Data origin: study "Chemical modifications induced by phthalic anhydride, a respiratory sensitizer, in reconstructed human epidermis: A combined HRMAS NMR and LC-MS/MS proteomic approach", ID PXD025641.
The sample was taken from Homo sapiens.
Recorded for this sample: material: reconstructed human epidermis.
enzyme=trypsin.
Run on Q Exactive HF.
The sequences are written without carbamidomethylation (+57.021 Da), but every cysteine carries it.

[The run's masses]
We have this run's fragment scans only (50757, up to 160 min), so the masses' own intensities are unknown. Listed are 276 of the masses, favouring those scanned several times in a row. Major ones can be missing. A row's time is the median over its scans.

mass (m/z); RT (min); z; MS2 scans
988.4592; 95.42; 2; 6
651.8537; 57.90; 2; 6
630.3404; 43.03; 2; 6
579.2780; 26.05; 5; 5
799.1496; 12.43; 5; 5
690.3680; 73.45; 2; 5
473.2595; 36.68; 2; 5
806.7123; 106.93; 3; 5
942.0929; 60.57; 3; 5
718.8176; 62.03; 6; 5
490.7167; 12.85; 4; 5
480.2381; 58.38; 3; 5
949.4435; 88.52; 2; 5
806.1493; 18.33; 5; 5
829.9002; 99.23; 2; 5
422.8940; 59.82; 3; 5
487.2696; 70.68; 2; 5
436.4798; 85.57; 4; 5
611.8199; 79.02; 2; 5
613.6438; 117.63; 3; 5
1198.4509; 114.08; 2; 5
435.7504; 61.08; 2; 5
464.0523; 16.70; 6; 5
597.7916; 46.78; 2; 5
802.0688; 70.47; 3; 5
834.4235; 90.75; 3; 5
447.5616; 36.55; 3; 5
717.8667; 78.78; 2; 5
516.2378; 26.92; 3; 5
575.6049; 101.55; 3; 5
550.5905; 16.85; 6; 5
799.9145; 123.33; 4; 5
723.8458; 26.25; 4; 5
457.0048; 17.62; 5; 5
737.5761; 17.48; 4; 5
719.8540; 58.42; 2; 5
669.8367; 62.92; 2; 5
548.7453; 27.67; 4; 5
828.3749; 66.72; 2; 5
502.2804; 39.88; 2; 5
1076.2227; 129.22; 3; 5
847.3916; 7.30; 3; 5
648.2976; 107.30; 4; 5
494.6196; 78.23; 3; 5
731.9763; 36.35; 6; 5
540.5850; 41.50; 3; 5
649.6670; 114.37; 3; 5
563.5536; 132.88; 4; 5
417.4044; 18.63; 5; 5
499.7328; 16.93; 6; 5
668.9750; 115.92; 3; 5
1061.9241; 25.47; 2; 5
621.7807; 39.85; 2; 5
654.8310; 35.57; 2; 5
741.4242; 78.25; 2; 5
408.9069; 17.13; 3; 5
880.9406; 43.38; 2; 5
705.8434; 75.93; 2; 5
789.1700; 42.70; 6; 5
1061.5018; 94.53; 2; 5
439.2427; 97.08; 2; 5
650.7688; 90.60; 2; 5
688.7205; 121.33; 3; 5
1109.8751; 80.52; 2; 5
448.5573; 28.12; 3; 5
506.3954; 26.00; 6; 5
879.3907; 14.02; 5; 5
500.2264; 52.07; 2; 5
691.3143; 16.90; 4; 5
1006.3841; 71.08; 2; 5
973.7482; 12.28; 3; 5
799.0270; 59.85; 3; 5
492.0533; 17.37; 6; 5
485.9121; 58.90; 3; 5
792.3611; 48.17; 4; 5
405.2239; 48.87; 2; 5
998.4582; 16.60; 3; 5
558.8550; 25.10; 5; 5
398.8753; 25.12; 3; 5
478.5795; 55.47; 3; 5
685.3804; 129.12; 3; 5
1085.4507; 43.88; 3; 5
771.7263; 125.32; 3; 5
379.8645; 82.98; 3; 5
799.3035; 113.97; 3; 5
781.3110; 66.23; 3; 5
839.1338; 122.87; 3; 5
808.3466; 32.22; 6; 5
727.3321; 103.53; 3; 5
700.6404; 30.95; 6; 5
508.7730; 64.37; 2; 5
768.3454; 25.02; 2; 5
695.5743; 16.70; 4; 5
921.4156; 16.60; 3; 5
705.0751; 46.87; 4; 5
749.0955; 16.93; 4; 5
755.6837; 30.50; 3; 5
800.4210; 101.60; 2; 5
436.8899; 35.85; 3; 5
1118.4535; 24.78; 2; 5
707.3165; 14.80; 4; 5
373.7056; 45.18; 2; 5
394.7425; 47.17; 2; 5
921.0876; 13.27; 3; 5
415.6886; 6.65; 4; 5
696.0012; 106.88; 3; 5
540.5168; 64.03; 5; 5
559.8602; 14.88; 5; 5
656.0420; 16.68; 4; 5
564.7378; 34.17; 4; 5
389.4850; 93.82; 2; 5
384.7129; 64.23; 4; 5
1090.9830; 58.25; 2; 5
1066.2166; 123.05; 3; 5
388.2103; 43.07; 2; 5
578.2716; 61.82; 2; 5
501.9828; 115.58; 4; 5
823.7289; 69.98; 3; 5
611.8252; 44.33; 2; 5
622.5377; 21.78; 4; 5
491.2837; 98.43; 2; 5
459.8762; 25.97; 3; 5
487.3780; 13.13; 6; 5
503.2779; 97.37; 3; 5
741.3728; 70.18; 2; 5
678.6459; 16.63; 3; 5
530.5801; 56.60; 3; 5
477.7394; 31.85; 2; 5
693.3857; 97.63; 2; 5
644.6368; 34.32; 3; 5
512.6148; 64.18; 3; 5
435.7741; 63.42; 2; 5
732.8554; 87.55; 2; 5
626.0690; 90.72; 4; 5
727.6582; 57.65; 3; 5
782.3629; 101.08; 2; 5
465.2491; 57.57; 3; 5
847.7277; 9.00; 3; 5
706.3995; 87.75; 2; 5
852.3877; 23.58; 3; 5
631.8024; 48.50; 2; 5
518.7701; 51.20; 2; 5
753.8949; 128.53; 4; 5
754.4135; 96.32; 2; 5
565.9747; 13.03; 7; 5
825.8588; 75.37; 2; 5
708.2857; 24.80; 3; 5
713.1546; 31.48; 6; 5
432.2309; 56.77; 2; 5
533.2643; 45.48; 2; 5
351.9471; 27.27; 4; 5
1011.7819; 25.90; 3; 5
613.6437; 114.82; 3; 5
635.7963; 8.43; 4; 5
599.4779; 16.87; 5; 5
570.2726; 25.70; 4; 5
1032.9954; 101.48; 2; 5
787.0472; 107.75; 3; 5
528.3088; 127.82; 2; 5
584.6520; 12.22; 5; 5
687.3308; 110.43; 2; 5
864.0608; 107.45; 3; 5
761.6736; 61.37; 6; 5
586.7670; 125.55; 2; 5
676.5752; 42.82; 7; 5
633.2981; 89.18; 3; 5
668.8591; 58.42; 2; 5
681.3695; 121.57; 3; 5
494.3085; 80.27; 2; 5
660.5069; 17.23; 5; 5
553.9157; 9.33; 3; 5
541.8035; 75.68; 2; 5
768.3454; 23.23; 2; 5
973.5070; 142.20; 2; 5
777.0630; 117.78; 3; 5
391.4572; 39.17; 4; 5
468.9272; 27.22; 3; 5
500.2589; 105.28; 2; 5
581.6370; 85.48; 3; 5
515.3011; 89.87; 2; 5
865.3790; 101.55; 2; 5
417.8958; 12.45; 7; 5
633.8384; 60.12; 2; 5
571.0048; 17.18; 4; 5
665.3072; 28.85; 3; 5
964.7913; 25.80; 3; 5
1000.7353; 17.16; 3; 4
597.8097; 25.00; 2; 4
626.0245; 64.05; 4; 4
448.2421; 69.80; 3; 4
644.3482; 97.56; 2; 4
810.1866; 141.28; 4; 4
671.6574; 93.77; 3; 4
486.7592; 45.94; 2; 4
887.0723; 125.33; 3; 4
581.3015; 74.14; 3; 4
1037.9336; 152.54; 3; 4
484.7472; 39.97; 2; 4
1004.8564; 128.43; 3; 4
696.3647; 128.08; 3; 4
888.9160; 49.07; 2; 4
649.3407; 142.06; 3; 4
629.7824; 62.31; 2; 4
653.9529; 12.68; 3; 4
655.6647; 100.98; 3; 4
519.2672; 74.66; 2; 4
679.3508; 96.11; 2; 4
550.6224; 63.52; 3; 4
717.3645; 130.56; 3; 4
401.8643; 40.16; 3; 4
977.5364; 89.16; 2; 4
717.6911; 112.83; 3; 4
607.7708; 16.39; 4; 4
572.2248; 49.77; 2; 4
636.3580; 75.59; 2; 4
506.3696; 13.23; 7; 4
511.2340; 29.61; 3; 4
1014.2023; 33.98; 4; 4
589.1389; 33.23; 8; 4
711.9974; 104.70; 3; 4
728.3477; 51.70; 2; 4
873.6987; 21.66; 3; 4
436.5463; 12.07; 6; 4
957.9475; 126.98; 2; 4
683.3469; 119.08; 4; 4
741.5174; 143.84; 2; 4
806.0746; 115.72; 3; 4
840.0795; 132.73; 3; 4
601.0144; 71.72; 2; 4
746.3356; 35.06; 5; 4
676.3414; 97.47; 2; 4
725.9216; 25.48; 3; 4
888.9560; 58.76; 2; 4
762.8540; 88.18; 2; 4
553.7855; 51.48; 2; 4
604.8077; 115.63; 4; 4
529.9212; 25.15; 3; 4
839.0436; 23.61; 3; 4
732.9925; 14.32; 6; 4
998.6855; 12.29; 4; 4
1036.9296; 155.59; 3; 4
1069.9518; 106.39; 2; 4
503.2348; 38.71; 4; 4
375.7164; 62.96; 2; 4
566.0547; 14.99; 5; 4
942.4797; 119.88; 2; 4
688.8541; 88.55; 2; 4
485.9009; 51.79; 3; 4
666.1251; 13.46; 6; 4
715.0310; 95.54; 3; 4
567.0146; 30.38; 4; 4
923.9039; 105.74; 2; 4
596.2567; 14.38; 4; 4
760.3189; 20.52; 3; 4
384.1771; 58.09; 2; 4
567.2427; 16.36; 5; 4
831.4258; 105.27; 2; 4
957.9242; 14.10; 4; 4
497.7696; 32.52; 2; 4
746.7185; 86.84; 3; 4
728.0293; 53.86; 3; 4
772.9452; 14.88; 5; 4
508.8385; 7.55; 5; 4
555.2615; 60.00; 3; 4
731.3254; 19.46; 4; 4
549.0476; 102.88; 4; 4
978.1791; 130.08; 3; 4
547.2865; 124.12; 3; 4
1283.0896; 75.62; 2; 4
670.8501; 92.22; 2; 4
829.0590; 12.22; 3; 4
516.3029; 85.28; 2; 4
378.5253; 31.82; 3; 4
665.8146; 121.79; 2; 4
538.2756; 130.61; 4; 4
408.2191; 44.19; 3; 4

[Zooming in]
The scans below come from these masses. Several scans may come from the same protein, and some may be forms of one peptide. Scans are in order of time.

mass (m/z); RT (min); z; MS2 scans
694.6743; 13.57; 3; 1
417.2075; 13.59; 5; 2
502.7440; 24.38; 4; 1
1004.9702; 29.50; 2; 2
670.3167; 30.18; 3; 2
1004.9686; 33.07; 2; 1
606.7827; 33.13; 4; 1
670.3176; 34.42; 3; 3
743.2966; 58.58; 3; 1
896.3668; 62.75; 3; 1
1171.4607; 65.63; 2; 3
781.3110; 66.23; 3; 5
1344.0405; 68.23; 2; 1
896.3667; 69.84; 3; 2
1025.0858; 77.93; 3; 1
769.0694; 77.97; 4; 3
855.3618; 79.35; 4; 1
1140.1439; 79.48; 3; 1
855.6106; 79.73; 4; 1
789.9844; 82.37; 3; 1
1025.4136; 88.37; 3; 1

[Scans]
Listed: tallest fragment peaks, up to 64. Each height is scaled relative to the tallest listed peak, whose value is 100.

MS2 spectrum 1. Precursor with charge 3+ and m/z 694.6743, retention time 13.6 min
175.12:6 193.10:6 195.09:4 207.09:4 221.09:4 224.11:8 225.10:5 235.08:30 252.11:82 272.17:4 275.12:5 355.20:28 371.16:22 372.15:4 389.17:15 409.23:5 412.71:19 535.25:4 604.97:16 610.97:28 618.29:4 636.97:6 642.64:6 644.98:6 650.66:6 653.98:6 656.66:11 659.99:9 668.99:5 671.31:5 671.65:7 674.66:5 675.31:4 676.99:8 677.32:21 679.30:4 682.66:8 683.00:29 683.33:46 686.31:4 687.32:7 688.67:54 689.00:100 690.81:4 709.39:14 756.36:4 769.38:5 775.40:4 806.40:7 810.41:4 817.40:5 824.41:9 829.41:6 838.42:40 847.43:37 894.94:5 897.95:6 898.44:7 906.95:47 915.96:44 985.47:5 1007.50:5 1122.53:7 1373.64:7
Annotation:
- 175.12: y1 +R
- 272.17: y2 +P
- 409.23: y3 +H
- 709.39: y6 +GSR
- 355.20: y6(2+)
- 824.41: y7 +D
- 412.71: y7(2+)
- 775.40: y13(2+)
- 847.43: y15(2+) +GS
- 915.96: y16(2+) +H
- 610.97: y16(3+)
- 656.66: y17(3+) +H
- 252.11: b2 +NH
- 389.17: b3 +H
- 195.09: b3(2+)
- 1373.64: b12
- 687.32: b12(2+)
- 806.40: y7-H2O
- 810.41: y14-NH3(2+)
- 838.42: y15-H2O(2+)
- 906.95: y16-H2O(2+)
- 235.08: b2-NH3
- 371.16: b3-H2O
- 224.11: a2
- 688.67: precursor-H2O(3+)
- 689.00: precursor-NH3(3+)
- 275.12: internal HH
Matches:
1) NHHGSAQEQLRDGSRHPR (0.90)

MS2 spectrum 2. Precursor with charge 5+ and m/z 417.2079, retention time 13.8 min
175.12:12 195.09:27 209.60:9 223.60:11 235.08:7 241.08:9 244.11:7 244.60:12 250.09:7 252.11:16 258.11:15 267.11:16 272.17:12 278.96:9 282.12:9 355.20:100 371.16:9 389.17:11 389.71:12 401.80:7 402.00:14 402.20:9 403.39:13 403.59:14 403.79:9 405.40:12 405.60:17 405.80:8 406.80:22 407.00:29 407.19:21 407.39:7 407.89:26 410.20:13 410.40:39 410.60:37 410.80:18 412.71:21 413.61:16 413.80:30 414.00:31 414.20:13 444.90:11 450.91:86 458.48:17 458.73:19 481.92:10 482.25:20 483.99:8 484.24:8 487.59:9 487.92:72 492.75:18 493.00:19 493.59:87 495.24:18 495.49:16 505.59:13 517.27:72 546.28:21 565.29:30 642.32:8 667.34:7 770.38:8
Same neutral mass as scan 1, at another charge and at about the same time. Shared peaks include that scan's b2, b3, b3(2+), y1, y2, y6(2+) and y7(2+).
Annotation:
- 175.12: y1 +R
- 272.17: y2 +P
- 355.20: y6(2+)
- 412.71: y7(2+) +D
- 407.89: y10(3+) +QLR
- 450.91: y11(3+) +E
- 493.59: y12(3+) +Q
- 517.27: y13(3+) +A
- 546.28: y14(3+) +S
- 565.29: y15(3+) +G
- 252.11: b2 +NH
- 389.17: b3 +H
- 195.09: b3(2+)
- 223.60: b4(2+) +G
- 267.11: b5(2+) +S
- 482.25: y8-NH3(2+)
- 667.34: y11-NH3(2+)
- 235.08: b2-NH3
- 371.16: b3-H2O
- 258.11: b5-H2O(2+)
- 413.61: precursor-H2O(5+)
- 413.80: precursor-NH3(5+)
- 282.12: internal HGS
- 414.00: precursor-NH3(5+)+i
- 414.20: precursor-NH3(5+)+2i
Matches:
1) NHHGSAQEQLRDGSRHPR (0.99)

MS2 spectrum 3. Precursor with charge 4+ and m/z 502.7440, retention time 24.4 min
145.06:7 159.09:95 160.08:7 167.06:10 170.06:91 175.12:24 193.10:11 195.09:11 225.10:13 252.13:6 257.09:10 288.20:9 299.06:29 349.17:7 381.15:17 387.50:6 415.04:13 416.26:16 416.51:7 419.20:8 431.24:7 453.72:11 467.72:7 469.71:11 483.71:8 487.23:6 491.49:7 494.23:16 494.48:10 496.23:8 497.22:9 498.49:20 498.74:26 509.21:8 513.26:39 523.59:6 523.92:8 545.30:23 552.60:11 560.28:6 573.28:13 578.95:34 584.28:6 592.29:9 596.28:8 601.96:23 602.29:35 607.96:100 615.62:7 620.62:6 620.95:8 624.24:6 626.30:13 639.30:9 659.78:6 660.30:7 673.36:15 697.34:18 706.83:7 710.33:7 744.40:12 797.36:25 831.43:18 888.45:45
Annotation:
- 175.12: y1 +R
- 288.20: y2 +L
- 416.26: y3 +Q
- 545.30: y4 +E
- 673.36: y5 +Q
- 744.40: y6 +A
- 831.43: y7 +S
- 888.45: y8 +G
- 513.26: y9(2+) +H
- 578.95: y16(3+)
- 607.96: y17(3+) +S
- 573.28: y10-NH3(2+)
- 483.71: b9-NH3(2+)
- 659.78: b13-NH3(2+)
- 498.49: precursor-NH3(4+)
- 145.06: internal SG
- 195.09: internal HG
- 159.09: Imm-W
- 498.74: precursor-NH3(4+)+i
Matches:
1) WSGSASRNHHGSAQEQLR (0.99)

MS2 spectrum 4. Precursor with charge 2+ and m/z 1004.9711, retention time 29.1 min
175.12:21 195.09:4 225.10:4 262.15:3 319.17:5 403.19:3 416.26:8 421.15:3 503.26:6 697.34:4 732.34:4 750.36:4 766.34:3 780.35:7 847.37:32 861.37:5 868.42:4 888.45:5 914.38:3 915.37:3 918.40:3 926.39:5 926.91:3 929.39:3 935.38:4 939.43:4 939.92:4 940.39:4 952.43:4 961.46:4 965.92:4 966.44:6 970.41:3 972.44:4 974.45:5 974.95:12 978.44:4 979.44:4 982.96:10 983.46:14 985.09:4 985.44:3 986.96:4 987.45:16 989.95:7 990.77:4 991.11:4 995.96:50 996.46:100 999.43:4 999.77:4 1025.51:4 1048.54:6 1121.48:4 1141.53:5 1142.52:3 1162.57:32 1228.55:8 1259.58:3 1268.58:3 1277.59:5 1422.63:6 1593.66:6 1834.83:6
Relative to scan 3, the neutral mass is about 0.98 Da heavier. Shared peaks include that scan's y1, y3 and y8.
Annotation:
- 175.12: y1 +R
- 416.26: y3 +QL
- 888.45: y8
- 1025.51: y9 +H
- 1162.57: y10 +H
- 1277.59: y11 +N[Deamidated]
- 868.42: y16(2+)
- 732.34: b7
- 847.37: b8 +N[Deamidated]
- 1121.48: b10 +HH
- 1593.66: b15
- 861.37: b16(2+) +Q
- 1834.83: b17 +L
- 1259.58: y11-H2O
- 995.96: precursor-H2O(2+)
- 996.46: precursor-NH3(2+)
- 195.09: internal HG
Matches:
1) WSGSASRN[Deamidated]HHGSAQEQLR (0.85)

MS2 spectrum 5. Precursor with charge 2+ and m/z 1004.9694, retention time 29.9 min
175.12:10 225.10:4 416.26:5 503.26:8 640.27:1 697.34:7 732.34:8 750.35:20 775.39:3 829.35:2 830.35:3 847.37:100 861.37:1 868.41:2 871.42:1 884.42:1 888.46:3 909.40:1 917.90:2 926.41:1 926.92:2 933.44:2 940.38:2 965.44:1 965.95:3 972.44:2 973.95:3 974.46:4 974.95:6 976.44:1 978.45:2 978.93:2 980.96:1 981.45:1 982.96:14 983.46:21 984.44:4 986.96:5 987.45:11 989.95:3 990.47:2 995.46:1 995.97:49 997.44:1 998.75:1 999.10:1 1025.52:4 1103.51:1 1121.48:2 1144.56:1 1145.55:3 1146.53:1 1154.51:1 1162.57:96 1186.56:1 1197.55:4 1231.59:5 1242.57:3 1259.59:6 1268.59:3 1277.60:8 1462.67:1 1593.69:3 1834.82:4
Same precursor as scan 4. The peaks in common include that scan's b17, y1, y3, y8, y9, y10, y11 and y16(2+).
Annotation:
- 175.12: y1 +R
- 416.26: y3 +QL
- 888.46: y8
- 1025.52: y9 +H
- 1162.57: y10 +H
- 1277.60: y11 +N[Deamidated]
- 868.41: y16(2+)
- 732.34: b7
- 847.37: b8 +N[Deamidated]
- 984.44: b9 +H
- 1121.48: b10 +H
- 1593.69: b15
- 861.37: b16(2+) +Q
- 1834.82: b17 +L
- 917.90: b17(2+)
- 871.42: y8-NH3
- 1144.56: y10-H2O
- 1145.55: y10-NH3
- 1259.59: y11-H2O
- 829.35: b8-H2O
- 830.35: b8-NH3
- 909.40: b17-NH3(2+)
- 995.97: precursor-H2O(2+)
Matches:
1) WSGSASRN[Deamidated]HHGSAQEQLR (0.90)

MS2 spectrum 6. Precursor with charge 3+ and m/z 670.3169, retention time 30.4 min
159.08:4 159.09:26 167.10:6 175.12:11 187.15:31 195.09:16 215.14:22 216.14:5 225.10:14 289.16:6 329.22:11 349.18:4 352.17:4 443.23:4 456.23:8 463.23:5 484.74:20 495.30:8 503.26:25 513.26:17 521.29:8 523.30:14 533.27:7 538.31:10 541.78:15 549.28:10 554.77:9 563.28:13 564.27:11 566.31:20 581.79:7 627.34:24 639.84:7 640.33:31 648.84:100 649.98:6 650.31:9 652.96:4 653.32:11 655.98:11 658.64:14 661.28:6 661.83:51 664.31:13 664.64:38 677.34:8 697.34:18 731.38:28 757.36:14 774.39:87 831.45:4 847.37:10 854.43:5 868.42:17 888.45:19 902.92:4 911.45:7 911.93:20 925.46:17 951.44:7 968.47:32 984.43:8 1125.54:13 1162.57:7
Same neutral mass as scan 4, at another charge. Recurring here: that scan's b8, y1, y8, y10 and y16(2+).
Annotation:
- 175.12: y1 +R
- 831.45: y7
- 888.45: y8 +G
- 513.26: y9(2+) +H
- 1162.57: y10 +H
- 581.79: y10(2+)
- 868.42: y16(2+)
- 911.93: y17(2+) +S
- 847.37: b8
- 984.43: b9 +H
- 902.92: y17-H2O(2+)
- 159.09: a1
- 664.31: precursor-H2O(3+)
- 664.64: precursor-NH3(3+)
Matches:
1) WSGSASRN[Deamidated]HHGSAQEQLR (0.75)
2) WSGSASR[Deamidated]NHHGSAQEQLR (0.10)

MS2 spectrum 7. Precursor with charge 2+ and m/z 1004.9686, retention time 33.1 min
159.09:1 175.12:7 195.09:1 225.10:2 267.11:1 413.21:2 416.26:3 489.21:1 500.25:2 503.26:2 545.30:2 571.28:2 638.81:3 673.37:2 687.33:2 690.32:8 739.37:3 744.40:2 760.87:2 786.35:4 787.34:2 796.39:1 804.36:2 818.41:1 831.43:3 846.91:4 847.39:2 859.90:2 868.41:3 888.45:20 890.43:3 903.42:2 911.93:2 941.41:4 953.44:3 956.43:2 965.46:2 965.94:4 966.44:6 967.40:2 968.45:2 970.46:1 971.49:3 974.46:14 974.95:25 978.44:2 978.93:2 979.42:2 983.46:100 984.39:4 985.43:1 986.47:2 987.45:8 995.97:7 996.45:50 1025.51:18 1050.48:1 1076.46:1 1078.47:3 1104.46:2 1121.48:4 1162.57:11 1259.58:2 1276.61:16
Same precursor as scan 5, but 3 min later. A modification may sit on another residue here, which would move the fragments between the two sites. The peaks in common include scan 5's b10, y1, y3, y8, y9, y10 and y16(2+).
Annotation:
- 175.12: y1 +R
- 416.26: y3 +QL
- 545.30: y4 +E
- 744.40: y6 +AQ
- 831.43: y7 +S
- 888.45: y8 +G
- 1025.51: y9 +H
- 1162.57: y10 +H
- 1276.61: y11 +N
- 638.81: y11(2+)
- 760.87: y13(2+) +SR[Deamidated]
- 796.39: y14(2+) +A
- 868.41: y16(2+) +GS
- 911.93: y17(2+) +S
- 489.21: b5
- 1121.48: b10
- 1259.58: y11-NH3
- 859.90: y16-NH3(2+)
- 903.42: y17-NH3(2+)
- 967.40: b9-NH3
- 1104.46: b10-NH3
- 995.97: precursor-H2O(2+)
- 996.45: precursor-NH3(2+)
- 195.09: internal HG
- 159.09: Imm-W
Matches:
1) WSGSASR[Deamidated]NHHGSAQEQLR (0.90)

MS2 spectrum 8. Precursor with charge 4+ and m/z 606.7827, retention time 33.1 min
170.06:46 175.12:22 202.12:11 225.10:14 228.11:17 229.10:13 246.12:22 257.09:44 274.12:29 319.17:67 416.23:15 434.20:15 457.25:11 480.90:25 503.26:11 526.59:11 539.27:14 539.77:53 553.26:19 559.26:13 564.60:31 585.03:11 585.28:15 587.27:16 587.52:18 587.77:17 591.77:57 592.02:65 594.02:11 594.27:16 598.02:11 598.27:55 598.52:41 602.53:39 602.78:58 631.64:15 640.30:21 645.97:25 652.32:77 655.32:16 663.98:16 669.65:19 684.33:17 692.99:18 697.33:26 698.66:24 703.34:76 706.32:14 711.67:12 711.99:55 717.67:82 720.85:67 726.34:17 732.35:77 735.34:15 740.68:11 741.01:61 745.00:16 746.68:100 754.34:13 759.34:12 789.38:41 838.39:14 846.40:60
Compared with scan 3, the neutral mass is about 416.15 Da heavier. The peaks in common include that scan's y1. Shifted by that mass, divided by the ion's charge: that scan's y16(3+) to 717.67 (y20(3+) here), y17(3+) to 746.68 (y21(3+) here).
Annotation:
- 175.12: y1 +R
- 319.17: y3 +GS
- 434.20: y4 +D
- 416.23: y7(2+) +QLR
- 652.32: y12(2+)
- 720.85: y13(2+) +H
- 480.90: y13(3+)
- 789.38: y14(2+) +H
- 526.59: y14(3+)
- 846.40: y15(2+) +N
- 564.60: y15(3+)
- 645.97: y17(3+) +SR[Deamidated]
- 669.65: y18(3+) +A
- 698.66: y19(3+) +S
- 717.67: y20(3+) +G
- 746.68: y21(3+) +S
- 274.12: b2 +WS
- 246.12: a2
- 602.53: precursor-NH3(4+)
- 602.78: precursor-NH3(4+)+i
Matches:
1) WSGSASR[Deamidated]NHHGSAQEQLRDGSR (0.70)
2) WSGSASRN[Deamidated]HHGSAQEQLRDGSR (0.15)

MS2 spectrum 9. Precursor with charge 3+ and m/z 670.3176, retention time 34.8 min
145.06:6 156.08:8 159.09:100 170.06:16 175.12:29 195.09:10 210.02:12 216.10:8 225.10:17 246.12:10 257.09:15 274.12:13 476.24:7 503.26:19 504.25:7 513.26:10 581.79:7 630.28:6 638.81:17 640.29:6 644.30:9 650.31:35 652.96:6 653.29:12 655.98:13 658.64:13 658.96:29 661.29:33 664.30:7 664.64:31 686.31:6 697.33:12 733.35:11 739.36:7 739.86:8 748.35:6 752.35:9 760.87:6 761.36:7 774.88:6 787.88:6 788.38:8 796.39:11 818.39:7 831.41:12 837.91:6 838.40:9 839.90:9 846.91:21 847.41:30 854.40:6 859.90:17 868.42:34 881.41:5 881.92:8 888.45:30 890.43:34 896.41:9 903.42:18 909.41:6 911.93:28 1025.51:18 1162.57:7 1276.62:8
Same neutral mass as scan 4, at another charge, but 6 min later. A modification may sit on another residue here, which would move the fragments between the two sites. The peaks in common include that scan's y1, y8, y9, y10 and y16(2+).
Annotation:
- 175.12: y1 +R
- 888.45: y8
- 1025.51: y9 +H
- 513.26: y9(2+)
- 1162.57: y10 +H
- 581.79: y10(2+)
- 1276.62: y11 +N
- 638.81: y11(2+)
- 760.87: y13(2+) +SR[Deamidated]
- 796.39: y14(2+) +A
- 839.90: y15(2+) +S
- 868.42: y16(2+) +G
- 911.93: y17(2+) +S
- 274.12: b2 +WS
- 504.25: y9-H2O(2+)
- 752.35: y13-NH3(2+)
- 787.88: y14-NH3(2+)
- 859.90: y16-NH3(2+)
- 903.42: y17-NH3(2+)
- 909.41: b17-NH3(2+)
- 246.12: a2
- 664.64: precursor-NH3(3+)
- 145.06: internal SG
- 195.09: internal HG
- 216.10: internal GSA
- 159.09: Imm-W
- 761.36: y13(2+)+i
- 788.38: y14-NH3(2+)+i
Matches:
1) WSGSASR[Deamidated]NHHGSAQEQLR (0.90)

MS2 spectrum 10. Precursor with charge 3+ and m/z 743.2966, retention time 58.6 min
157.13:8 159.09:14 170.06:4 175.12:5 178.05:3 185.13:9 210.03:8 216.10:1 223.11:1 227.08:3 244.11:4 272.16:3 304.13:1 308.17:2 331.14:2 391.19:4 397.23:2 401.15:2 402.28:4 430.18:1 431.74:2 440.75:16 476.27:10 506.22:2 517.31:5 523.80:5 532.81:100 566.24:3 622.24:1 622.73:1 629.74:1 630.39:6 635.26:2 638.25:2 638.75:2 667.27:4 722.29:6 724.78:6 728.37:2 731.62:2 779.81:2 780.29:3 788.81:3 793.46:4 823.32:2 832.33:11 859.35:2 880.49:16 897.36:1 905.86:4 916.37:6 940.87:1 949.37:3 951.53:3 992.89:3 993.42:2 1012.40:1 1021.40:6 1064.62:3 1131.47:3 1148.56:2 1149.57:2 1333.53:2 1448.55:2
Annotation:
- 175.12: y1 +R
- 391.19: y3 +SE
- 506.22: y4 +D
- 635.26: y5 +E
- 722.29: y6 +S
- 859.35: y7 +H
- 430.18: y7(2+)
- 916.37: y8 +G
- 1131.47: y10 +SQ
- 566.24: y10(2+)
- 1333.53: y12 +SD
- 667.27: y12(2+)
- 1448.55: y13 +D
- 724.78: y13(2+)
- 788.81: y14(2+) +Q
- 832.33: y15(2+) +S
- 905.86: y16(2+) +F
- 949.37: y17(2+) +S
- 992.89: y18(2+) +S
- 1021.40: y19(2+) +G
- 244.11: b2 +WG
- 331.14: b3 +S
- 779.81: y14-H2O(2+)
- 780.29: y14-NH3(2+)
- 823.32: y15-H2O(2+)
- 940.87: y17-NH3(2+)
- 1012.40: y19-H2O(2+)
- 159.09: Imm-W
Matches:
1) WGSSFSQDSDSQGHSEDSER (0.99)

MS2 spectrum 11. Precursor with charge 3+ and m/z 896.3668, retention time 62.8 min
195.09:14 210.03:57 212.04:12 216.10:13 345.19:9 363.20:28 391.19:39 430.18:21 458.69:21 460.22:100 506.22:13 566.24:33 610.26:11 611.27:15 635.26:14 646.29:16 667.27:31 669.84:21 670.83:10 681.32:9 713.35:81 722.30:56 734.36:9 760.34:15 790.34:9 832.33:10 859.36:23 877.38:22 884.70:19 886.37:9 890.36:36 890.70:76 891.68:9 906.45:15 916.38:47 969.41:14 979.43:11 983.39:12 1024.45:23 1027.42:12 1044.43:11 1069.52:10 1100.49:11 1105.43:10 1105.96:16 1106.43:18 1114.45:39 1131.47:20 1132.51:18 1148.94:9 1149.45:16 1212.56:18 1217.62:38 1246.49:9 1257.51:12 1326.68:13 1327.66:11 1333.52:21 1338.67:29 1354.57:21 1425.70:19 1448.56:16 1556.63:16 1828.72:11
Compared with scan 10, the neutral mass is about 459.21 Da heavier. Shared peaks include scan 10's y7(2+), y8, y10, y10(2+), y12, y12(2+), y13 and y15(2+). Shifted by that mass: scan 10's b3 to 790.34 (b7 here).
Annotation:
- 391.19: y3 +SER
- 506.22: y4 +D
- 635.26: y5 +E
- 722.30: y6 +S
- 859.36: y7 +H
- 430.18: y7(2+)
- 916.38: y8 +G
- 458.69: y8(2+)
- 1044.43: y9 +Q
- 1131.47: y10 +S
- 566.24: y10(2+)
- 1246.49: y11 +D
- 1333.52: y12 +S
- 667.27: y12(2+)
- 1448.56: y13 +D
- 832.33: y15(2+) +SQ
- 1114.45: y20(2+)
- 345.19: b3 +TSR
- 460.22: b4 +N[Deamidated]
- 646.29: b5 +W
- 790.34: b7 +GS
- 877.38: b8 +S
- 1024.45: b9 +F
- 1354.57: b12 +SQD
- 1556.63: b14 +SD
- 886.37: b16(2+) +SQ
- 1828.72: b17 +G
- 983.39: b18(2+) +H
- 1148.94: b21(2+) +SED
- 1027.42: y9-NH3
- 1105.43: y20-H2O(2+)
- 611.27: b11-H2O(2+)
- 890.36: precursor-H2O(3+)
- 890.70: precursor-NH3(3+)
- 195.09: internal GH
- 216.10: internal SQ
Matches:
1) TSRN[Deamidated]WGSSFSQDSDSQGHSEDSER (0.99)

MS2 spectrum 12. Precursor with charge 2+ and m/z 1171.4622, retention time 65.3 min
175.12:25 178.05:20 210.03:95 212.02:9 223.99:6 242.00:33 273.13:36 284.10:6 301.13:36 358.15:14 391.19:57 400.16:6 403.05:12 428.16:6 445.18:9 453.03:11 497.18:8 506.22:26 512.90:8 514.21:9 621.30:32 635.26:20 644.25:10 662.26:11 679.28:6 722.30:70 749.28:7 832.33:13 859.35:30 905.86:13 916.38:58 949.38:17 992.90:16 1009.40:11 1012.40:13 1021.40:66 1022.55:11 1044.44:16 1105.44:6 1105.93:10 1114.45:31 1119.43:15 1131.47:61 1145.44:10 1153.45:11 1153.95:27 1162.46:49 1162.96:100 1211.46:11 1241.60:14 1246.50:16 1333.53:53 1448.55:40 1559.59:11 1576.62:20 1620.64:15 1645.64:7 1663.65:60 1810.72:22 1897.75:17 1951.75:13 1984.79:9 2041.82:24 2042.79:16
Relative to scan 10, the neutral mass is about 114.04 Da heavier. The peaks in common include scan 10's y10, y12, y13, y15(2+), y16(2+), y17(2+), y18(2+) and y19(2+). Shifted by that mass: that scan's b2 to 358.15 (b3 here), b3 to 445.18 (b4 here).
Annotation:
- 175.12: y1 +R
- 391.19: y3 +SE
- 506.22: y4 +D
- 635.26: y5 +E
- 722.30: y6 +S
- 859.35: y7 +H
- 916.38: y8 +G
- 1044.44: y9 +Q
- 1131.47: y10 +S
- 1246.50: y11 +D
- 1333.53: y12 +S
- 1448.55: y13 +D
- 1576.62: y14 +Q
- 1663.65: y15 +S
- 832.33: y15(2+)
- 1810.72: y16 +F
- 905.86: y16(2+)
- 1897.75: y17 +S
- 949.38: y17(2+)
- 1984.79: y18 +S
- 992.90: y18(2+)
- 2041.82: y19 +G
- 1021.40: y19(2+)
- 1114.45: y20(2+) +W
- 301.13: b2 +NW
- 358.15: b3 +G
- 445.18: b4 +S
- 679.28: b6 +SF
- 1009.40: b9 +SQD
- 1211.46: b11 +SD
- 1620.64: b15
- 1951.75: b18 +SED
- 1559.59: y14-NH3
- 1645.64: y15-H2O
- 1012.40: y19-H2O(2+)
- 1105.44: y20-H2O(2+)
- 1105.93: y20-NH3(2+)
- 284.10: b2-NH3
- 428.16: b4-NH3
- 514.21: b5-H2O
- 662.26: b6-NH3
- 749.28: b7-NH3
- 273.13: a2
- 1162.46: precursor-H2O(2+)
- 1162.96: precursor-NH3(2+)
Matches:
1) NWGSSFSQDSDSQGHSEDSER (0.99)

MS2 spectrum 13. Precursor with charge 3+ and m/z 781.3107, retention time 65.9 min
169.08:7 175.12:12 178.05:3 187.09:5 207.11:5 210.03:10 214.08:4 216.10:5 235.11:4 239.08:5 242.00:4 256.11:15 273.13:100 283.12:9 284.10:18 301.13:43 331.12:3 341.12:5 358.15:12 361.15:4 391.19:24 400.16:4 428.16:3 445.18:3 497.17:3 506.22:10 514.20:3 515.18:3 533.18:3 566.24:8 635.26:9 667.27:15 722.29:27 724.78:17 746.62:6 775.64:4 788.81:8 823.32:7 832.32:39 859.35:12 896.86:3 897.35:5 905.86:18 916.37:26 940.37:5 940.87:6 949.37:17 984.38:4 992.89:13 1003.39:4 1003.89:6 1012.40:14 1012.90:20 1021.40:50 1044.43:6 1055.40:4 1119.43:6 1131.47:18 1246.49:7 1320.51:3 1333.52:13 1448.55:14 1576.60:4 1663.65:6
Same neutral mass as scan 12, at another charge. The peaks in common include scan 12's y13, y14, y15, y15(2+), y16(2+), y17(2+), y18(2+) and y19(2+).
Annotation:
- 175.12: y1 +R
- 391.19: y3 +SE
- 506.22: y4 +D
- 635.26: y5 +E
- 722.29: y6 +S
- 859.35: y7 +H
- 916.37: y8 +G
- 1044.43: y9 +Q
- 1131.47: y10 +S
- 566.24: y10(2+)
- 1246.49: y11 +D
- 1333.52: y12 +S
- 667.27: y12(2+)
- 1448.55: y13 +D
- 724.78: y13(2+)
- 1576.60: y14 +Q
- 788.81: y14(2+)
- 1663.65: y15 +S
- 832.32: y15(2+)
- 905.86: y16(2+) +F
- 949.37: y17(2+) +S
- 992.89: y18(2+) +S
- 1021.40: y19(2+) +G
- 301.13: b2 +NW
- 358.15: b3 +G
- 445.18: b4 +S
- 823.32: y15-H2O(2+)
- 896.86: y16-H2O(2+)
- 897.35: y16-NH3(2+)
- 940.37: y17-H2O(2+)
- 940.87: y17-NH3(2+)
- 984.38: y18-NH3(2+)
- 1012.40: y19-H2O(2+)
- 1012.90: y19-NH3(2+)
- 283.12: b2-H2O
- 284.10: b2-NH3
- 341.12: b3-NH3
- 428.16: b4-NH3
- 514.20: b5-H2O
- 515.18: b5-NH3
- 273.13: a2
- 775.64: precursor-NH3(3+)
- 207.11: internal SF-CO
- 216.10: internal SQ
- 235.11: internal SF
- 331.12: internal SQD
Matches:
1) NWGSSFSQDSDSQGHSEDSER (0.99)

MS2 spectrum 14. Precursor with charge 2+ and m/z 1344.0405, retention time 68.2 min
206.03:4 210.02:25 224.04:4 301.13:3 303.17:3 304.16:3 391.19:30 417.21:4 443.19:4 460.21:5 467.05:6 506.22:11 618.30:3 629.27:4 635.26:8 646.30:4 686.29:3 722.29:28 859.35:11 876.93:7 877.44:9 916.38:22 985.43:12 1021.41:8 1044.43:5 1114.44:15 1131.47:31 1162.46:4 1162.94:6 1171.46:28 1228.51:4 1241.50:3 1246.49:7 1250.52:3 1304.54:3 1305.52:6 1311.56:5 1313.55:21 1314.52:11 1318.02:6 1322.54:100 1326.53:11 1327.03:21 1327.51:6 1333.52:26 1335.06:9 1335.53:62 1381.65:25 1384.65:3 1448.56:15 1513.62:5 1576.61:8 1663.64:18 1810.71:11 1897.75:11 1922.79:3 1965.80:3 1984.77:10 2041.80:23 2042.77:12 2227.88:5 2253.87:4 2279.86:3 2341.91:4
Same neutral mass as scan 11, in a different charge state, but 5 min later. A modification may sit on another residue here, which would move the fragments between the two sites. The peaks in common include scan 11's y7, y8, y9, y10, y11, y12, y13 and y20(2+).
Annotation:
- 304.16: y2 +ER
- 391.19: y3 +S
- 506.22: y4 +D
- 635.26: y5 +E
- 722.29: y6 +S
- 859.35: y7 +H
- 916.38: y8 +G
- 1044.43: y9 +Q
- 1131.47: y10 +S
- 1246.49: y11 +D
- 1333.52: y12 +S
- 1448.56: y13 +D
- 1576.61: y14 +Q
- 1663.64: y15 +S
- 1810.71: y16 +F
- 1897.75: y17 +S
- 1984.77: y18 +S
- 2041.80: y19 +G
- 1021.41: y19(2+)
- 2227.88: y20 +W
- 1114.44: y20(2+)
- 2341.91: y21 +N
- 1171.46: y21(2+)
- 460.21: b4
- 646.30: b5 +W
- 1965.80: b18
- 1162.46: y21-H2O(2+)
- 1162.94: y21-NH3(2+)
- 1241.50: y22-NH3(2+)
- 443.19: b4-NH3
- 629.27: b5-NH3
- 686.29: b6-NH3
- 2279.86: b21-NH3
- 618.30: a5
- 1335.53: precursor-NH3(2+)
- 301.13: internal NW
Matches:
1) TSR[Deamidated]NWGSSFSQDSDSQGHSEDSER (0.90)

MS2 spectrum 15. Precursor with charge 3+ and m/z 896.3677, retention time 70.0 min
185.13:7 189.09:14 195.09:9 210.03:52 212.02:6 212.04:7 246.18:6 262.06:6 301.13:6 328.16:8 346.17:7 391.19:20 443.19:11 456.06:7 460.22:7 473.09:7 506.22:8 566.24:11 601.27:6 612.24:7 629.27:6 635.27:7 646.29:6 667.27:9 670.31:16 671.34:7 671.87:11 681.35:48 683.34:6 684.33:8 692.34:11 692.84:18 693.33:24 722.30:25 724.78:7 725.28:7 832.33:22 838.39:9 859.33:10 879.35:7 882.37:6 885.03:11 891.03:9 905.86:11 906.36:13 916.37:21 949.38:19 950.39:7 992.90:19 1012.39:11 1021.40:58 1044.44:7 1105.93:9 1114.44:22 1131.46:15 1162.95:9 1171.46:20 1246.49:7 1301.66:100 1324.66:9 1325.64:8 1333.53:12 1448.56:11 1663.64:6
Same precursor as scan 11, but 7 min later. A modification may sit on another residue here, which would move the fragments between the two sites. The peaks in common include that scan's y10, y10(2+), y11, y12, y12(2+), y13, y15(2+) and y20(2+).
Annotation:
- 391.19: y3 +SER
- 506.22: y4 +D
- 635.27: y5 +E
- 722.30: y6 +S
- 916.37: y8 +GH
- 1044.44: y9 +Q
- 1131.46: y10 +S
- 566.24: y10(2+)
- 1246.49: y11 +D
- 1333.53: y12 +S
- 667.27: y12(2+)
- 1448.56: y13 +D
- 724.78: y13(2+)
- 1663.64: y15 +SQ
- 832.33: y15(2+)
- 905.86: y16(2+) +F
- 949.38: y17(2+) +S
- 992.90: y18(2+) +S
- 1021.40: y19(2+) +G
- 1114.44: y20(2+) +W
- 1171.46: y21(2+) +N
- 189.09: b2 +TS
- 346.17: b3 +R[Deamidated]
- 460.22: b4 +N
- 646.29: b5 +W
- 1012.39: y19-H2O(2+)
- 1105.93: y20-NH3(2+)
- 1162.95: y21-NH3(2+)
- 328.16: b3-H2O
- 443.19: b4-NH3
- 629.27: b5-NH3
- 906.36: b17-NH3(2+)
- 195.09: internal GH
- 301.13: internal NW
- 725.28: y13(2+)+i
Matches:
1) TSR[Deamidated]NWGSSFSQDSDSQGHSEDSER (0.90)

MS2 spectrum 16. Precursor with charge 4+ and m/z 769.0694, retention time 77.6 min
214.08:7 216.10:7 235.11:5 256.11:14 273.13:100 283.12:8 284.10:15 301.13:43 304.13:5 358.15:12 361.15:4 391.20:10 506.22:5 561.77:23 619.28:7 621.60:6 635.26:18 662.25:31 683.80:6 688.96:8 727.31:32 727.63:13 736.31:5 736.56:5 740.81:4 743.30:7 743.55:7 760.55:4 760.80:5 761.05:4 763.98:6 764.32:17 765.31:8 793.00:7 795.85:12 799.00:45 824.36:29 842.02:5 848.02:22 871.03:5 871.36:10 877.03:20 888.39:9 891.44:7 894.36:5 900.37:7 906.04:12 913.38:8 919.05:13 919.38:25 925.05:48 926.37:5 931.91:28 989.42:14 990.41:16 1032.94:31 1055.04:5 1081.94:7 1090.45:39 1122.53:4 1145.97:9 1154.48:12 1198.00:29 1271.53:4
Compared with scan 13, this peptide measures about 731.34 Da heavier. The peaks in common include that scan's b2 and b3. Moved by the same mass, divided by the ion's charge: that scan's y3 to 1122.53 (y10 here), y10(2+) to 931.91 (y17(2+) here), y12(2+) to 1032.94 (y19(2+) here), y13(2+) to 1090.45 (y20(2+) here), y14(2+) to 1154.48 (y21(2+) here).
Annotation:
- 1122.53: y10
- 561.77: y10(2+)
- 619.28: y11(2+) +D
- 683.80: y12(2+) +E
- 727.31: y13(2+) +S
- 795.85: y14(2+) +H
- 824.36: y15(2+) +G
- 888.39: y16(2+) +Q
- 931.91: y17(2+) +S
- 621.60: y17(3+)
- 989.42: y18(2+) +D
- 1032.94: y19(2+) +S
- 688.96: y19(3+)
- 1090.45: y20(2+) +D
- 1154.48: y21(2+) +Q
- 1198.00: y22(2+) +S
- 799.00: y22(3+)
- 1271.53: y23(2+) +F
- 848.02: y23(3+)
- 877.03: y24(3+) +S
- 906.04: y25(3+) +S
- 925.05: y26(3+) +G
- 301.13: b2 +NW
- 358.15: b3 +G
- 1081.94: y20-NH3(2+)
- 1145.97: y21-NH3(2+)
- 283.12: b2-H2O
- 284.10: b2-NH3
- 273.13: a2
- 216.10: internal SQ
- 235.11: internal SF
Matches:
1) NWGSSFSQDSDSQGHSEDSERWSGSASR (0.99)

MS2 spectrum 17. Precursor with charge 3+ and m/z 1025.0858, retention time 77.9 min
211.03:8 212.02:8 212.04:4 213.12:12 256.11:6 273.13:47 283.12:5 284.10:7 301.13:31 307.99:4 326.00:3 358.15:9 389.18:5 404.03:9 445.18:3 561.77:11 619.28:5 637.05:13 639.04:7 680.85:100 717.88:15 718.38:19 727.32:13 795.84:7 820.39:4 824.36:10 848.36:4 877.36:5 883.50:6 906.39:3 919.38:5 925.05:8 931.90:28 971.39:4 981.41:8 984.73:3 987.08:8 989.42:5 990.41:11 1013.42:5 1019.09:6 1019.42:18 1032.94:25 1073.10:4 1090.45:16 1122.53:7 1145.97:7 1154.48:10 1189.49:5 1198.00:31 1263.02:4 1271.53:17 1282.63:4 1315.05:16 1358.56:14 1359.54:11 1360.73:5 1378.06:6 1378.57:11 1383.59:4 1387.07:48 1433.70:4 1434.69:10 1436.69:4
The same neutral mass as scan 16, in a different charge state and at about the same time. The peaks in common include that scan's y17(2+), y18(2+), y19(2+), y20(2+), y21(2+), y22(2+), y23(2+) and y26(3+).
Annotation:
- 1122.53: y10
- 561.77: y10(2+)
- 619.28: y11(2+) +D
- 727.32: y13(2+) +SE
- 795.84: y14(2+) +H
- 824.36: y15(2+) +G
- 931.90: y17(2+) +SQ
- 989.42: y18(2+) +D
- 1032.94: y19(2+) +S
- 1090.45: y20(2+) +D
- 1154.48: y21(2+) +Q
- 1198.00: y22(2+) +S
- 1271.53: y23(2+) +F
- 1315.05: y24(2+) +S
- 1358.56: y25(2+) +S
- 1387.07: y26(2+) +G
- 925.05: y26(3+)
- 987.08: y27(3+) +W
- 301.13: b2 +NW
- 358.15: b3 +G
- 445.18: b4 +S
- 1145.97: y21-NH3(2+)
- 1263.02: y23-NH3(2+)
- 1378.06: y26-H2O(2+)
- 1378.57: y26-NH3(2+)
- 283.12: b2-H2O
- 284.10: b2-NH3
- 877.36: b8-NH3
- 273.13: a2
- 1019.09: precursor-H2O(3+)
- 1019.42: precursor-NH3(3+)
Matches:
1) NWGSSFSQDSDSQGHSEDSERWSGSASR (0.99)

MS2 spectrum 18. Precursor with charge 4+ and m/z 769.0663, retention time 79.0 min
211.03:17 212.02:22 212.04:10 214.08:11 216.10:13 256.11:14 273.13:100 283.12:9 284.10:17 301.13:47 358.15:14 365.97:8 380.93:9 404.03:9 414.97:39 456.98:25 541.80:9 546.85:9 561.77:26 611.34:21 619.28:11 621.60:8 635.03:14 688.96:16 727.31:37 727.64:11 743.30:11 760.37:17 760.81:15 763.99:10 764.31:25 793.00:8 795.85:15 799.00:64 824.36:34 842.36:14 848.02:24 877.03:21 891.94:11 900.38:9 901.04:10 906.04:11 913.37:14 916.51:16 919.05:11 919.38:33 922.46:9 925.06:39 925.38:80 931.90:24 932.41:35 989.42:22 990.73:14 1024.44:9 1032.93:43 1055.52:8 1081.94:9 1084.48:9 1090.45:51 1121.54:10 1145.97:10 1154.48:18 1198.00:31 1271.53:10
The same neutral mass as scan 17, at another charge. Shared peaks include that scan's y17(2+), y18(2+), y19(2+), y20(2+), y21(2+), y22(2+), y23(2+) and y26(3+).
Annotation:
- 561.77: y10(2+)
- 619.28: y11(2+) +D
- 727.31: y13(2+) +SE
- 795.85: y14(2+) +H
- 824.36: y15(2+) +G
- 931.90: y17(2+) +SQ
- 621.60: y17(3+)
- 989.42: y18(2+) +D
- 1032.93: y19(2+) +S
- 688.96: y19(3+)
- 1090.45: y20(2+) +D
- 1154.48: y21(2+) +Q
- 1198.00: y22(2+) +S
- 799.00: y22(3+)
- 1271.53: y23(2+) +F
- 848.02: y23(3+)
- 877.03: y24(3+) +S
- 906.04: y25(3+) +S
- 925.06: y26(3+) +G
- 301.13: b2 +NW
- 358.15: b3 +G
- 1081.94: y20-NH3(2+)
- 1145.97: y21-NH3(2+)
- 283.12: b2-H2O
- 284.10: b2-NH3
- 273.13: a2
- 216.10: internal SQ
- 925.38: y26(3+)+i
- 932.41: y17(2+)+i
Matches:
1) NWGSSFSQDSDSQGHSEDSERWSGSASR (0.99)

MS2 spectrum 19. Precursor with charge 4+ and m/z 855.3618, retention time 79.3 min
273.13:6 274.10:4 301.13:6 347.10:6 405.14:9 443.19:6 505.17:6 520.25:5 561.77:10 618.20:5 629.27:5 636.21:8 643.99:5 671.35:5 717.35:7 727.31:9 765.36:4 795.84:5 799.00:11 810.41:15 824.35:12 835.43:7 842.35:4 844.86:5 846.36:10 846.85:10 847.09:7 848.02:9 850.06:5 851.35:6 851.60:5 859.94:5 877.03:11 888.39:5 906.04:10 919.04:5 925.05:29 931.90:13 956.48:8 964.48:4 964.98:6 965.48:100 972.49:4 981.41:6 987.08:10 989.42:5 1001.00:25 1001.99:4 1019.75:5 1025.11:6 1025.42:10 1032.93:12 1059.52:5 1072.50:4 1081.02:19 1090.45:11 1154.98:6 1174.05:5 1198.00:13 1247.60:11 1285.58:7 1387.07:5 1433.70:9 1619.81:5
Against scan 15, this peptide measures about 731.34 Da heavier. Moved by the same mass, divided by the ion's charge: that scan's y10(2+) to 931.90 (y17(2+) here), y12(2+) to 1032.93 (y19(2+) here), y13(2+) to 1090.45 (y20(2+) here), y15(2+) to 1198.00 (y22(2+) here), y19(2+) to 1387.07 (y26(2+) here).
Annotation:
- 561.77: y10(2+)
- 727.31: y13(2+) +SED
- 795.84: y14(2+) +H
- 824.35: y15(2+) +G
- 888.39: y16(2+) +Q
- 931.90: y17(2+) +S
- 989.42: y18(2+) +D
- 1032.93: y19(2+) +S
- 1090.45: y20(2+) +D
- 1198.00: y22(2+) +SQ
- 799.00: y22(3+)
- 848.02: y23(3+) +F
- 877.03: y24(3+) +S
- 906.04: y25(3+) +S
- 1387.07: y26(2+) +G
- 925.05: y26(3+)
- 987.08: y27(3+) +W
- 1025.11: y28(3+) +N
- 981.41: b26(3+)
- 443.19: b4-NH3
- 629.27: b5-NH3
Matches:
1) TSR[Deamidated]NWGSSFSQDSDSQGHSEDSERWSGSASR (0.85)

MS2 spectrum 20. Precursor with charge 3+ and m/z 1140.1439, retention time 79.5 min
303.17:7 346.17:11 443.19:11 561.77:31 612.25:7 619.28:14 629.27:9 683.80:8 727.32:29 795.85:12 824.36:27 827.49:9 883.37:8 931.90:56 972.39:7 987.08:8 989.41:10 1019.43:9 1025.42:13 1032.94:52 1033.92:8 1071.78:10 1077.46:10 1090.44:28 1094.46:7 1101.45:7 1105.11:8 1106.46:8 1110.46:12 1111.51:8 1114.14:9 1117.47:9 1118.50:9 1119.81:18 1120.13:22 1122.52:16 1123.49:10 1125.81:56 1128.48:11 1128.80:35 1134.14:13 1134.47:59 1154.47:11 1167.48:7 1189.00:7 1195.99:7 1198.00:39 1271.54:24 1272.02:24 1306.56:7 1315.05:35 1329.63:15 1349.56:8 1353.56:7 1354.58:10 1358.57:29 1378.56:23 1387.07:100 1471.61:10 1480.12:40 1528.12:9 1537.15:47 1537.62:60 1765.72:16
The same neutral mass as scan 19, in a different charge state and at about the same time. Shared peaks include scan 19's y14(2+), y15(2+), y17(2+), y18(2+), y19(2+), y20(2+), y22(2+) and y26(2+).
Annotation:
- 1122.52: y10
- 561.77: y10(2+)
- 619.28: y11(2+) +D
- 683.80: y12(2+) +E
- 727.32: y13(2+) +S
- 795.85: y14(2+) +H
- 824.36: y15(2+) +G
- 931.90: y17(2+) +SQ
- 989.41: y18(2+) +D
- 1032.94: y19(2+) +S
- 1090.44: y20(2+) +D
- 1154.47: y21(2+) +Q
- 1198.00: y22(2+) +S
- 1271.54: y23(2+) +F
- 1315.05: y24(2+) +S
- 1358.57: y25(2+) +S
- 1387.07: y26(2+) +G
- 1480.12: y27(2+) +W
- 1537.15: y28(2+) +N
- 1077.46: y29(3+) +R[Deamidated]
- 1106.46: y30(3+) +S
- 346.17: b3 +TSR[Deamidated]
- 1354.58: b12
- 1471.61: b26(2+)
- 1349.56: y12-NH3
- 1189.00: y22-H2O(2+)
- 1306.56: y24-NH3(2+)
- 1378.56: y26-NH3(2+)
- 1528.12: y28-H2O(2+)
- 443.19: b4-NH3
- 629.27: b5-NH3
- 1094.46: b10-NH3
- 1134.14: precursor-H2O(3+)
- 1134.47: precursor-NH3(3+)
Matches:
1) TSR[Deamidated]NWGSSFSQDSDSQGHSEDSERWSGSASR (0.90)

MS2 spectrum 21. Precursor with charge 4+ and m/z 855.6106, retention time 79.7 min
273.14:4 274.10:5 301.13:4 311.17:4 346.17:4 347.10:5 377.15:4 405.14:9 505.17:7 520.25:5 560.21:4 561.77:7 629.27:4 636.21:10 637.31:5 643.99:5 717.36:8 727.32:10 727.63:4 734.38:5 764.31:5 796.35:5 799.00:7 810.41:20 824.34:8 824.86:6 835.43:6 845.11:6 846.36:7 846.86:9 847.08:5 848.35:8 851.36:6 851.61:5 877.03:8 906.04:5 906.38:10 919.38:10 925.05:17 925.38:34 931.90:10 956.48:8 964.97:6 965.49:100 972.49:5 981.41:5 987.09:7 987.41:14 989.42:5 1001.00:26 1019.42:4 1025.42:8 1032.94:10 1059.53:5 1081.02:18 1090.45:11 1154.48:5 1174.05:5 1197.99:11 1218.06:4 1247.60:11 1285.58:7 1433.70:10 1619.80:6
Annotation:
- 561.77: y10(2+)
- 727.32: y13(2+) +SED
- 824.34: y15(2+) +GH
- 931.90: y17(2+) +SQ
- 989.42: y18(2+) +D
- 1032.94: y19(2+) +S
- 1090.45: y20(2+) +D
- 1154.48: y21(2+) +Q
- 1197.99: y22(2+) +S
- 799.00: y22(3+)
- 877.03: y24(3+) +SF
- 906.04: y25(3+) +S
- 925.05: y26(3+) +G
- 987.09: y27(3+) +W
- 1025.42: y28(3+) +N[Deamidated]
- 981.41: b26(3+)
- 629.27: b5-NH3
- 906.38: b17-NH3(2+)
- 925.38: y26(3+)+i
- 987.41: y27(3+)+i
Matches:
1) TSRN[Deamidated]WGSSFSQDSDSQGHSEDSERWSGSASR isolated at M+1 (0.80)
2) TSRNWGSSFSQDSDSQGHSEDSERWSGSASR isolated at M+2 (0.05)

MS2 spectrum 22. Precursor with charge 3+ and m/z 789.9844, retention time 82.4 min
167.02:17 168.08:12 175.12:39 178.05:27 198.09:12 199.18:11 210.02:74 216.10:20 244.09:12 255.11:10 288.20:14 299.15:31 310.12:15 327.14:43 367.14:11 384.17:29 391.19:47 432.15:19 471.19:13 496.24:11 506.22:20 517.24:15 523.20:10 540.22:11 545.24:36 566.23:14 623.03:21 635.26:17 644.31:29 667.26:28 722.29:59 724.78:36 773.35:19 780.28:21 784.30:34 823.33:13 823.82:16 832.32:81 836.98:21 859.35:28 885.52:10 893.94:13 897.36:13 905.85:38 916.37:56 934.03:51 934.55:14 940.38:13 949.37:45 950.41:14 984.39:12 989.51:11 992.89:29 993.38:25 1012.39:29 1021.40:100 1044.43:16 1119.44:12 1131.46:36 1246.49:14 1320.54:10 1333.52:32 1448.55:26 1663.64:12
Relative to scan 13, this peptide measures about 26.02 Da heavier. Shared peaks include that scan's y13, y13(2+), y15, y15(2+), y16(2+), y17(2+), y18(2+) and y19(2+). Moved by the same mass: scan 13's b2 to 327.14, b3 to 384.17, b4 to 471.19.
Annotation:
- 175.12: y1 +R
- 391.19: y3 +SE
- 506.22: y4 +D
- 635.26: y5 +E
- 722.29: y6 +S
- 859.35: y7 +H
- 916.37: y8 +G
- 1044.43: y9 +Q
- 1131.46: y10 +S
- 566.23: y10(2+)
- 1246.49: y11 +D
- 1333.52: y12 +S
- 667.26: y12(2+)
- 1448.55: y13 +D
- 724.78: y13(2+)
- 1663.64: y15 +SQ
- 832.32: y15(2+)
- 905.85: y16(2+) +F
- 949.37: y17(2+) +S
- 992.89: y18(2+) +S
- 1021.40: y19(2+) +G
- 327.14: b2 +[Delta:H(2)C(2)]-NW
- 384.17: b3 +G
- 471.19: b4 +S
- 823.82: b15(2+)
- 780.28: y14-NH3(2+)
- 823.33: y15-H2O(2+)
- 940.38: y17-H2O(2+)
- 1012.39: y19-H2O(2+)
- 310.12: b2-NH3
- 367.14: b3-NH3
- 540.22: b5-H2O
- 299.15: a2
- 784.30: precursor-NH3(3+)
- 198.09: internal SQ-H2O
- 216.10: internal SQ
- 244.09: internal QD
Matches:
1) [Delta:H(2)C(2)]-NWGSSFSQDSDSQGHSEDSER (0.70)

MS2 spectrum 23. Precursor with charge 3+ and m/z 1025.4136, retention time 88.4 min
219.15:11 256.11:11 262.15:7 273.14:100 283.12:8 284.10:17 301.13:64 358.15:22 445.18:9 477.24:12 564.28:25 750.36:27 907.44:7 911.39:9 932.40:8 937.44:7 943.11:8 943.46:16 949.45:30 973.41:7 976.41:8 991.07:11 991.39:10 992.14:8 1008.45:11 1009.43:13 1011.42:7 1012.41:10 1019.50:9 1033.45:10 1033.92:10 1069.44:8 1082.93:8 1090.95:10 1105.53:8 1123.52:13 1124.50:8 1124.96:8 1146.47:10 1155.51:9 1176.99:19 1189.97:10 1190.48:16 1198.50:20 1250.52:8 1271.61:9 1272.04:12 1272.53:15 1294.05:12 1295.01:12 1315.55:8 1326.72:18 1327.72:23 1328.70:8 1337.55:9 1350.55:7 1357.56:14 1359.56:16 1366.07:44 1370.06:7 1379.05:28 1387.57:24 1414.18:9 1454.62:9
Compared with scan 16, the neutral mass is about 0.97 Da heavier. The peaks in common include scan 16's b2 and b3. Shifted by that mass, divided by the ion's charge: that scan's y10 to 1123.52, y17(2+) to 932.40, y20(2+) to 1090.95, y22(2+) to 1198.50, y23(2+) to 1272.04.
Annotation:
- 262.15: y2 +SR
- 477.24: y5 +GSA
- 564.28: y6 +S
- 750.36: y7 +W
- 907.44: y8 +R[Deamidated]
- 1123.52: y10 +SE
- 1454.62: y13 +SED
- 932.40: y17(2+)
- 1090.95: y20(2+) +DSD
- 1198.50: y22(2+) +SQ
- 1272.04: y23(2+) +F
- 1315.55: y24(2+) +S
- 1387.57: y26(2+) +GS
- 301.13: b2 +NW
- 358.15: b3 +G
- 445.18: b4 +S
- 1350.55: y12-NH3
- 1146.47: y21-NH3(2+)
- 1189.97: y22-NH3(2+)
- 1379.05: y26-NH3(2+)
- 283.12: b2-H2O
- 284.10: b2-NH3
- 991.39: b9-H2O
- 273.14: a2
- 1190.48: y22-NH3(2+)+i
Matches:
1) NWGSSFSQDSDSQGHSEDSER[Deamidated]WSGSASR (0.90)

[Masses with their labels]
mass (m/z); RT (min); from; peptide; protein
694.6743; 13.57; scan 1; NHHGSAQEQLRDGSRHPR; FLG
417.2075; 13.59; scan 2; NHHGSAQEQLRDGSRHPR; FLG
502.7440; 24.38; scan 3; WSGSASRNHHGSAQEQLR; FLG
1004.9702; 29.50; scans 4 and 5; WSGSASRN[Deamidated]HHGSAQEQLR; FLG
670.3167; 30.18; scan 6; WSGSASRN[Deamidated]HHGSAQEQLR (site uncertain); FLG
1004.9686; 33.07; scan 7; WSGSASR[Deamidated]NHHGSAQEQLR; FLG
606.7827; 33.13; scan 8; WSGSASR[Deamidated]NHHGSAQEQLRDGSR (site uncertain); FLG
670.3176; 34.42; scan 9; WSGSASR[Deamidated]NHHGSAQEQLR; FLG
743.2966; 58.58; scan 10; WGSSFSQDSDSQGHSEDSER; FLG
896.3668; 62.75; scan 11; TSRN[Deamidated]WGSSFSQDSDSQGHSEDSER; FLG
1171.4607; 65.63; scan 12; NWGSSFSQDSDSQGHSEDSER; FLG
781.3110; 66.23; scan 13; NWGSSFSQDSDSQGHSEDSER; FLG
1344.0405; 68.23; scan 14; TSR[Deamidated]NWGSSFSQDSDSQGHSEDSER; FLG
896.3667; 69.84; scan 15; TSR[Deamidated]NWGSSFSQDSDSQGHSEDSER; FLG
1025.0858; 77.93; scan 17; NWGSSFSQDSDSQGHSEDSERWSGSASR; FLG
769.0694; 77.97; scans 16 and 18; NWGSSFSQDSDSQGHSEDSERWSGSASR; FLG
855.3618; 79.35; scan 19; TSR[Deamidated]NWGSSFSQDSDSQGHSEDSERWSGSASR; FLG
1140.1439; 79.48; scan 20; TSR[Deamidated]NWGSSFSQDSDSQGHSEDSERWSGSASR; FLG
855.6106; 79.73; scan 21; TSRN[Deamidated]WGSSFSQDSDSQGHSEDSERWSGSASR isolated at M+1 (uncertain); FLG
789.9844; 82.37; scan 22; [Delta:H(2)C(2)]-NWGSSFSQDSDSQGHSEDSER (uncertain); FLG, if the peptide is right
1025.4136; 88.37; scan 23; NWGSSFSQDSDSQGHSEDSER[Deamidated]WSGSASR; FLG

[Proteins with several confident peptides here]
- Scans 1, 2, 3, 4, 5, 6, 7, 8, 9, 10, 11, 12, 13, 14, 15, 16, 17, 18, 19, 20, 21 and 23: 8 peptides of Filaggrin (FLG, P20930). These scans cover residues 2559-2607 of its 4061 residues. Scan 22 may belong here too.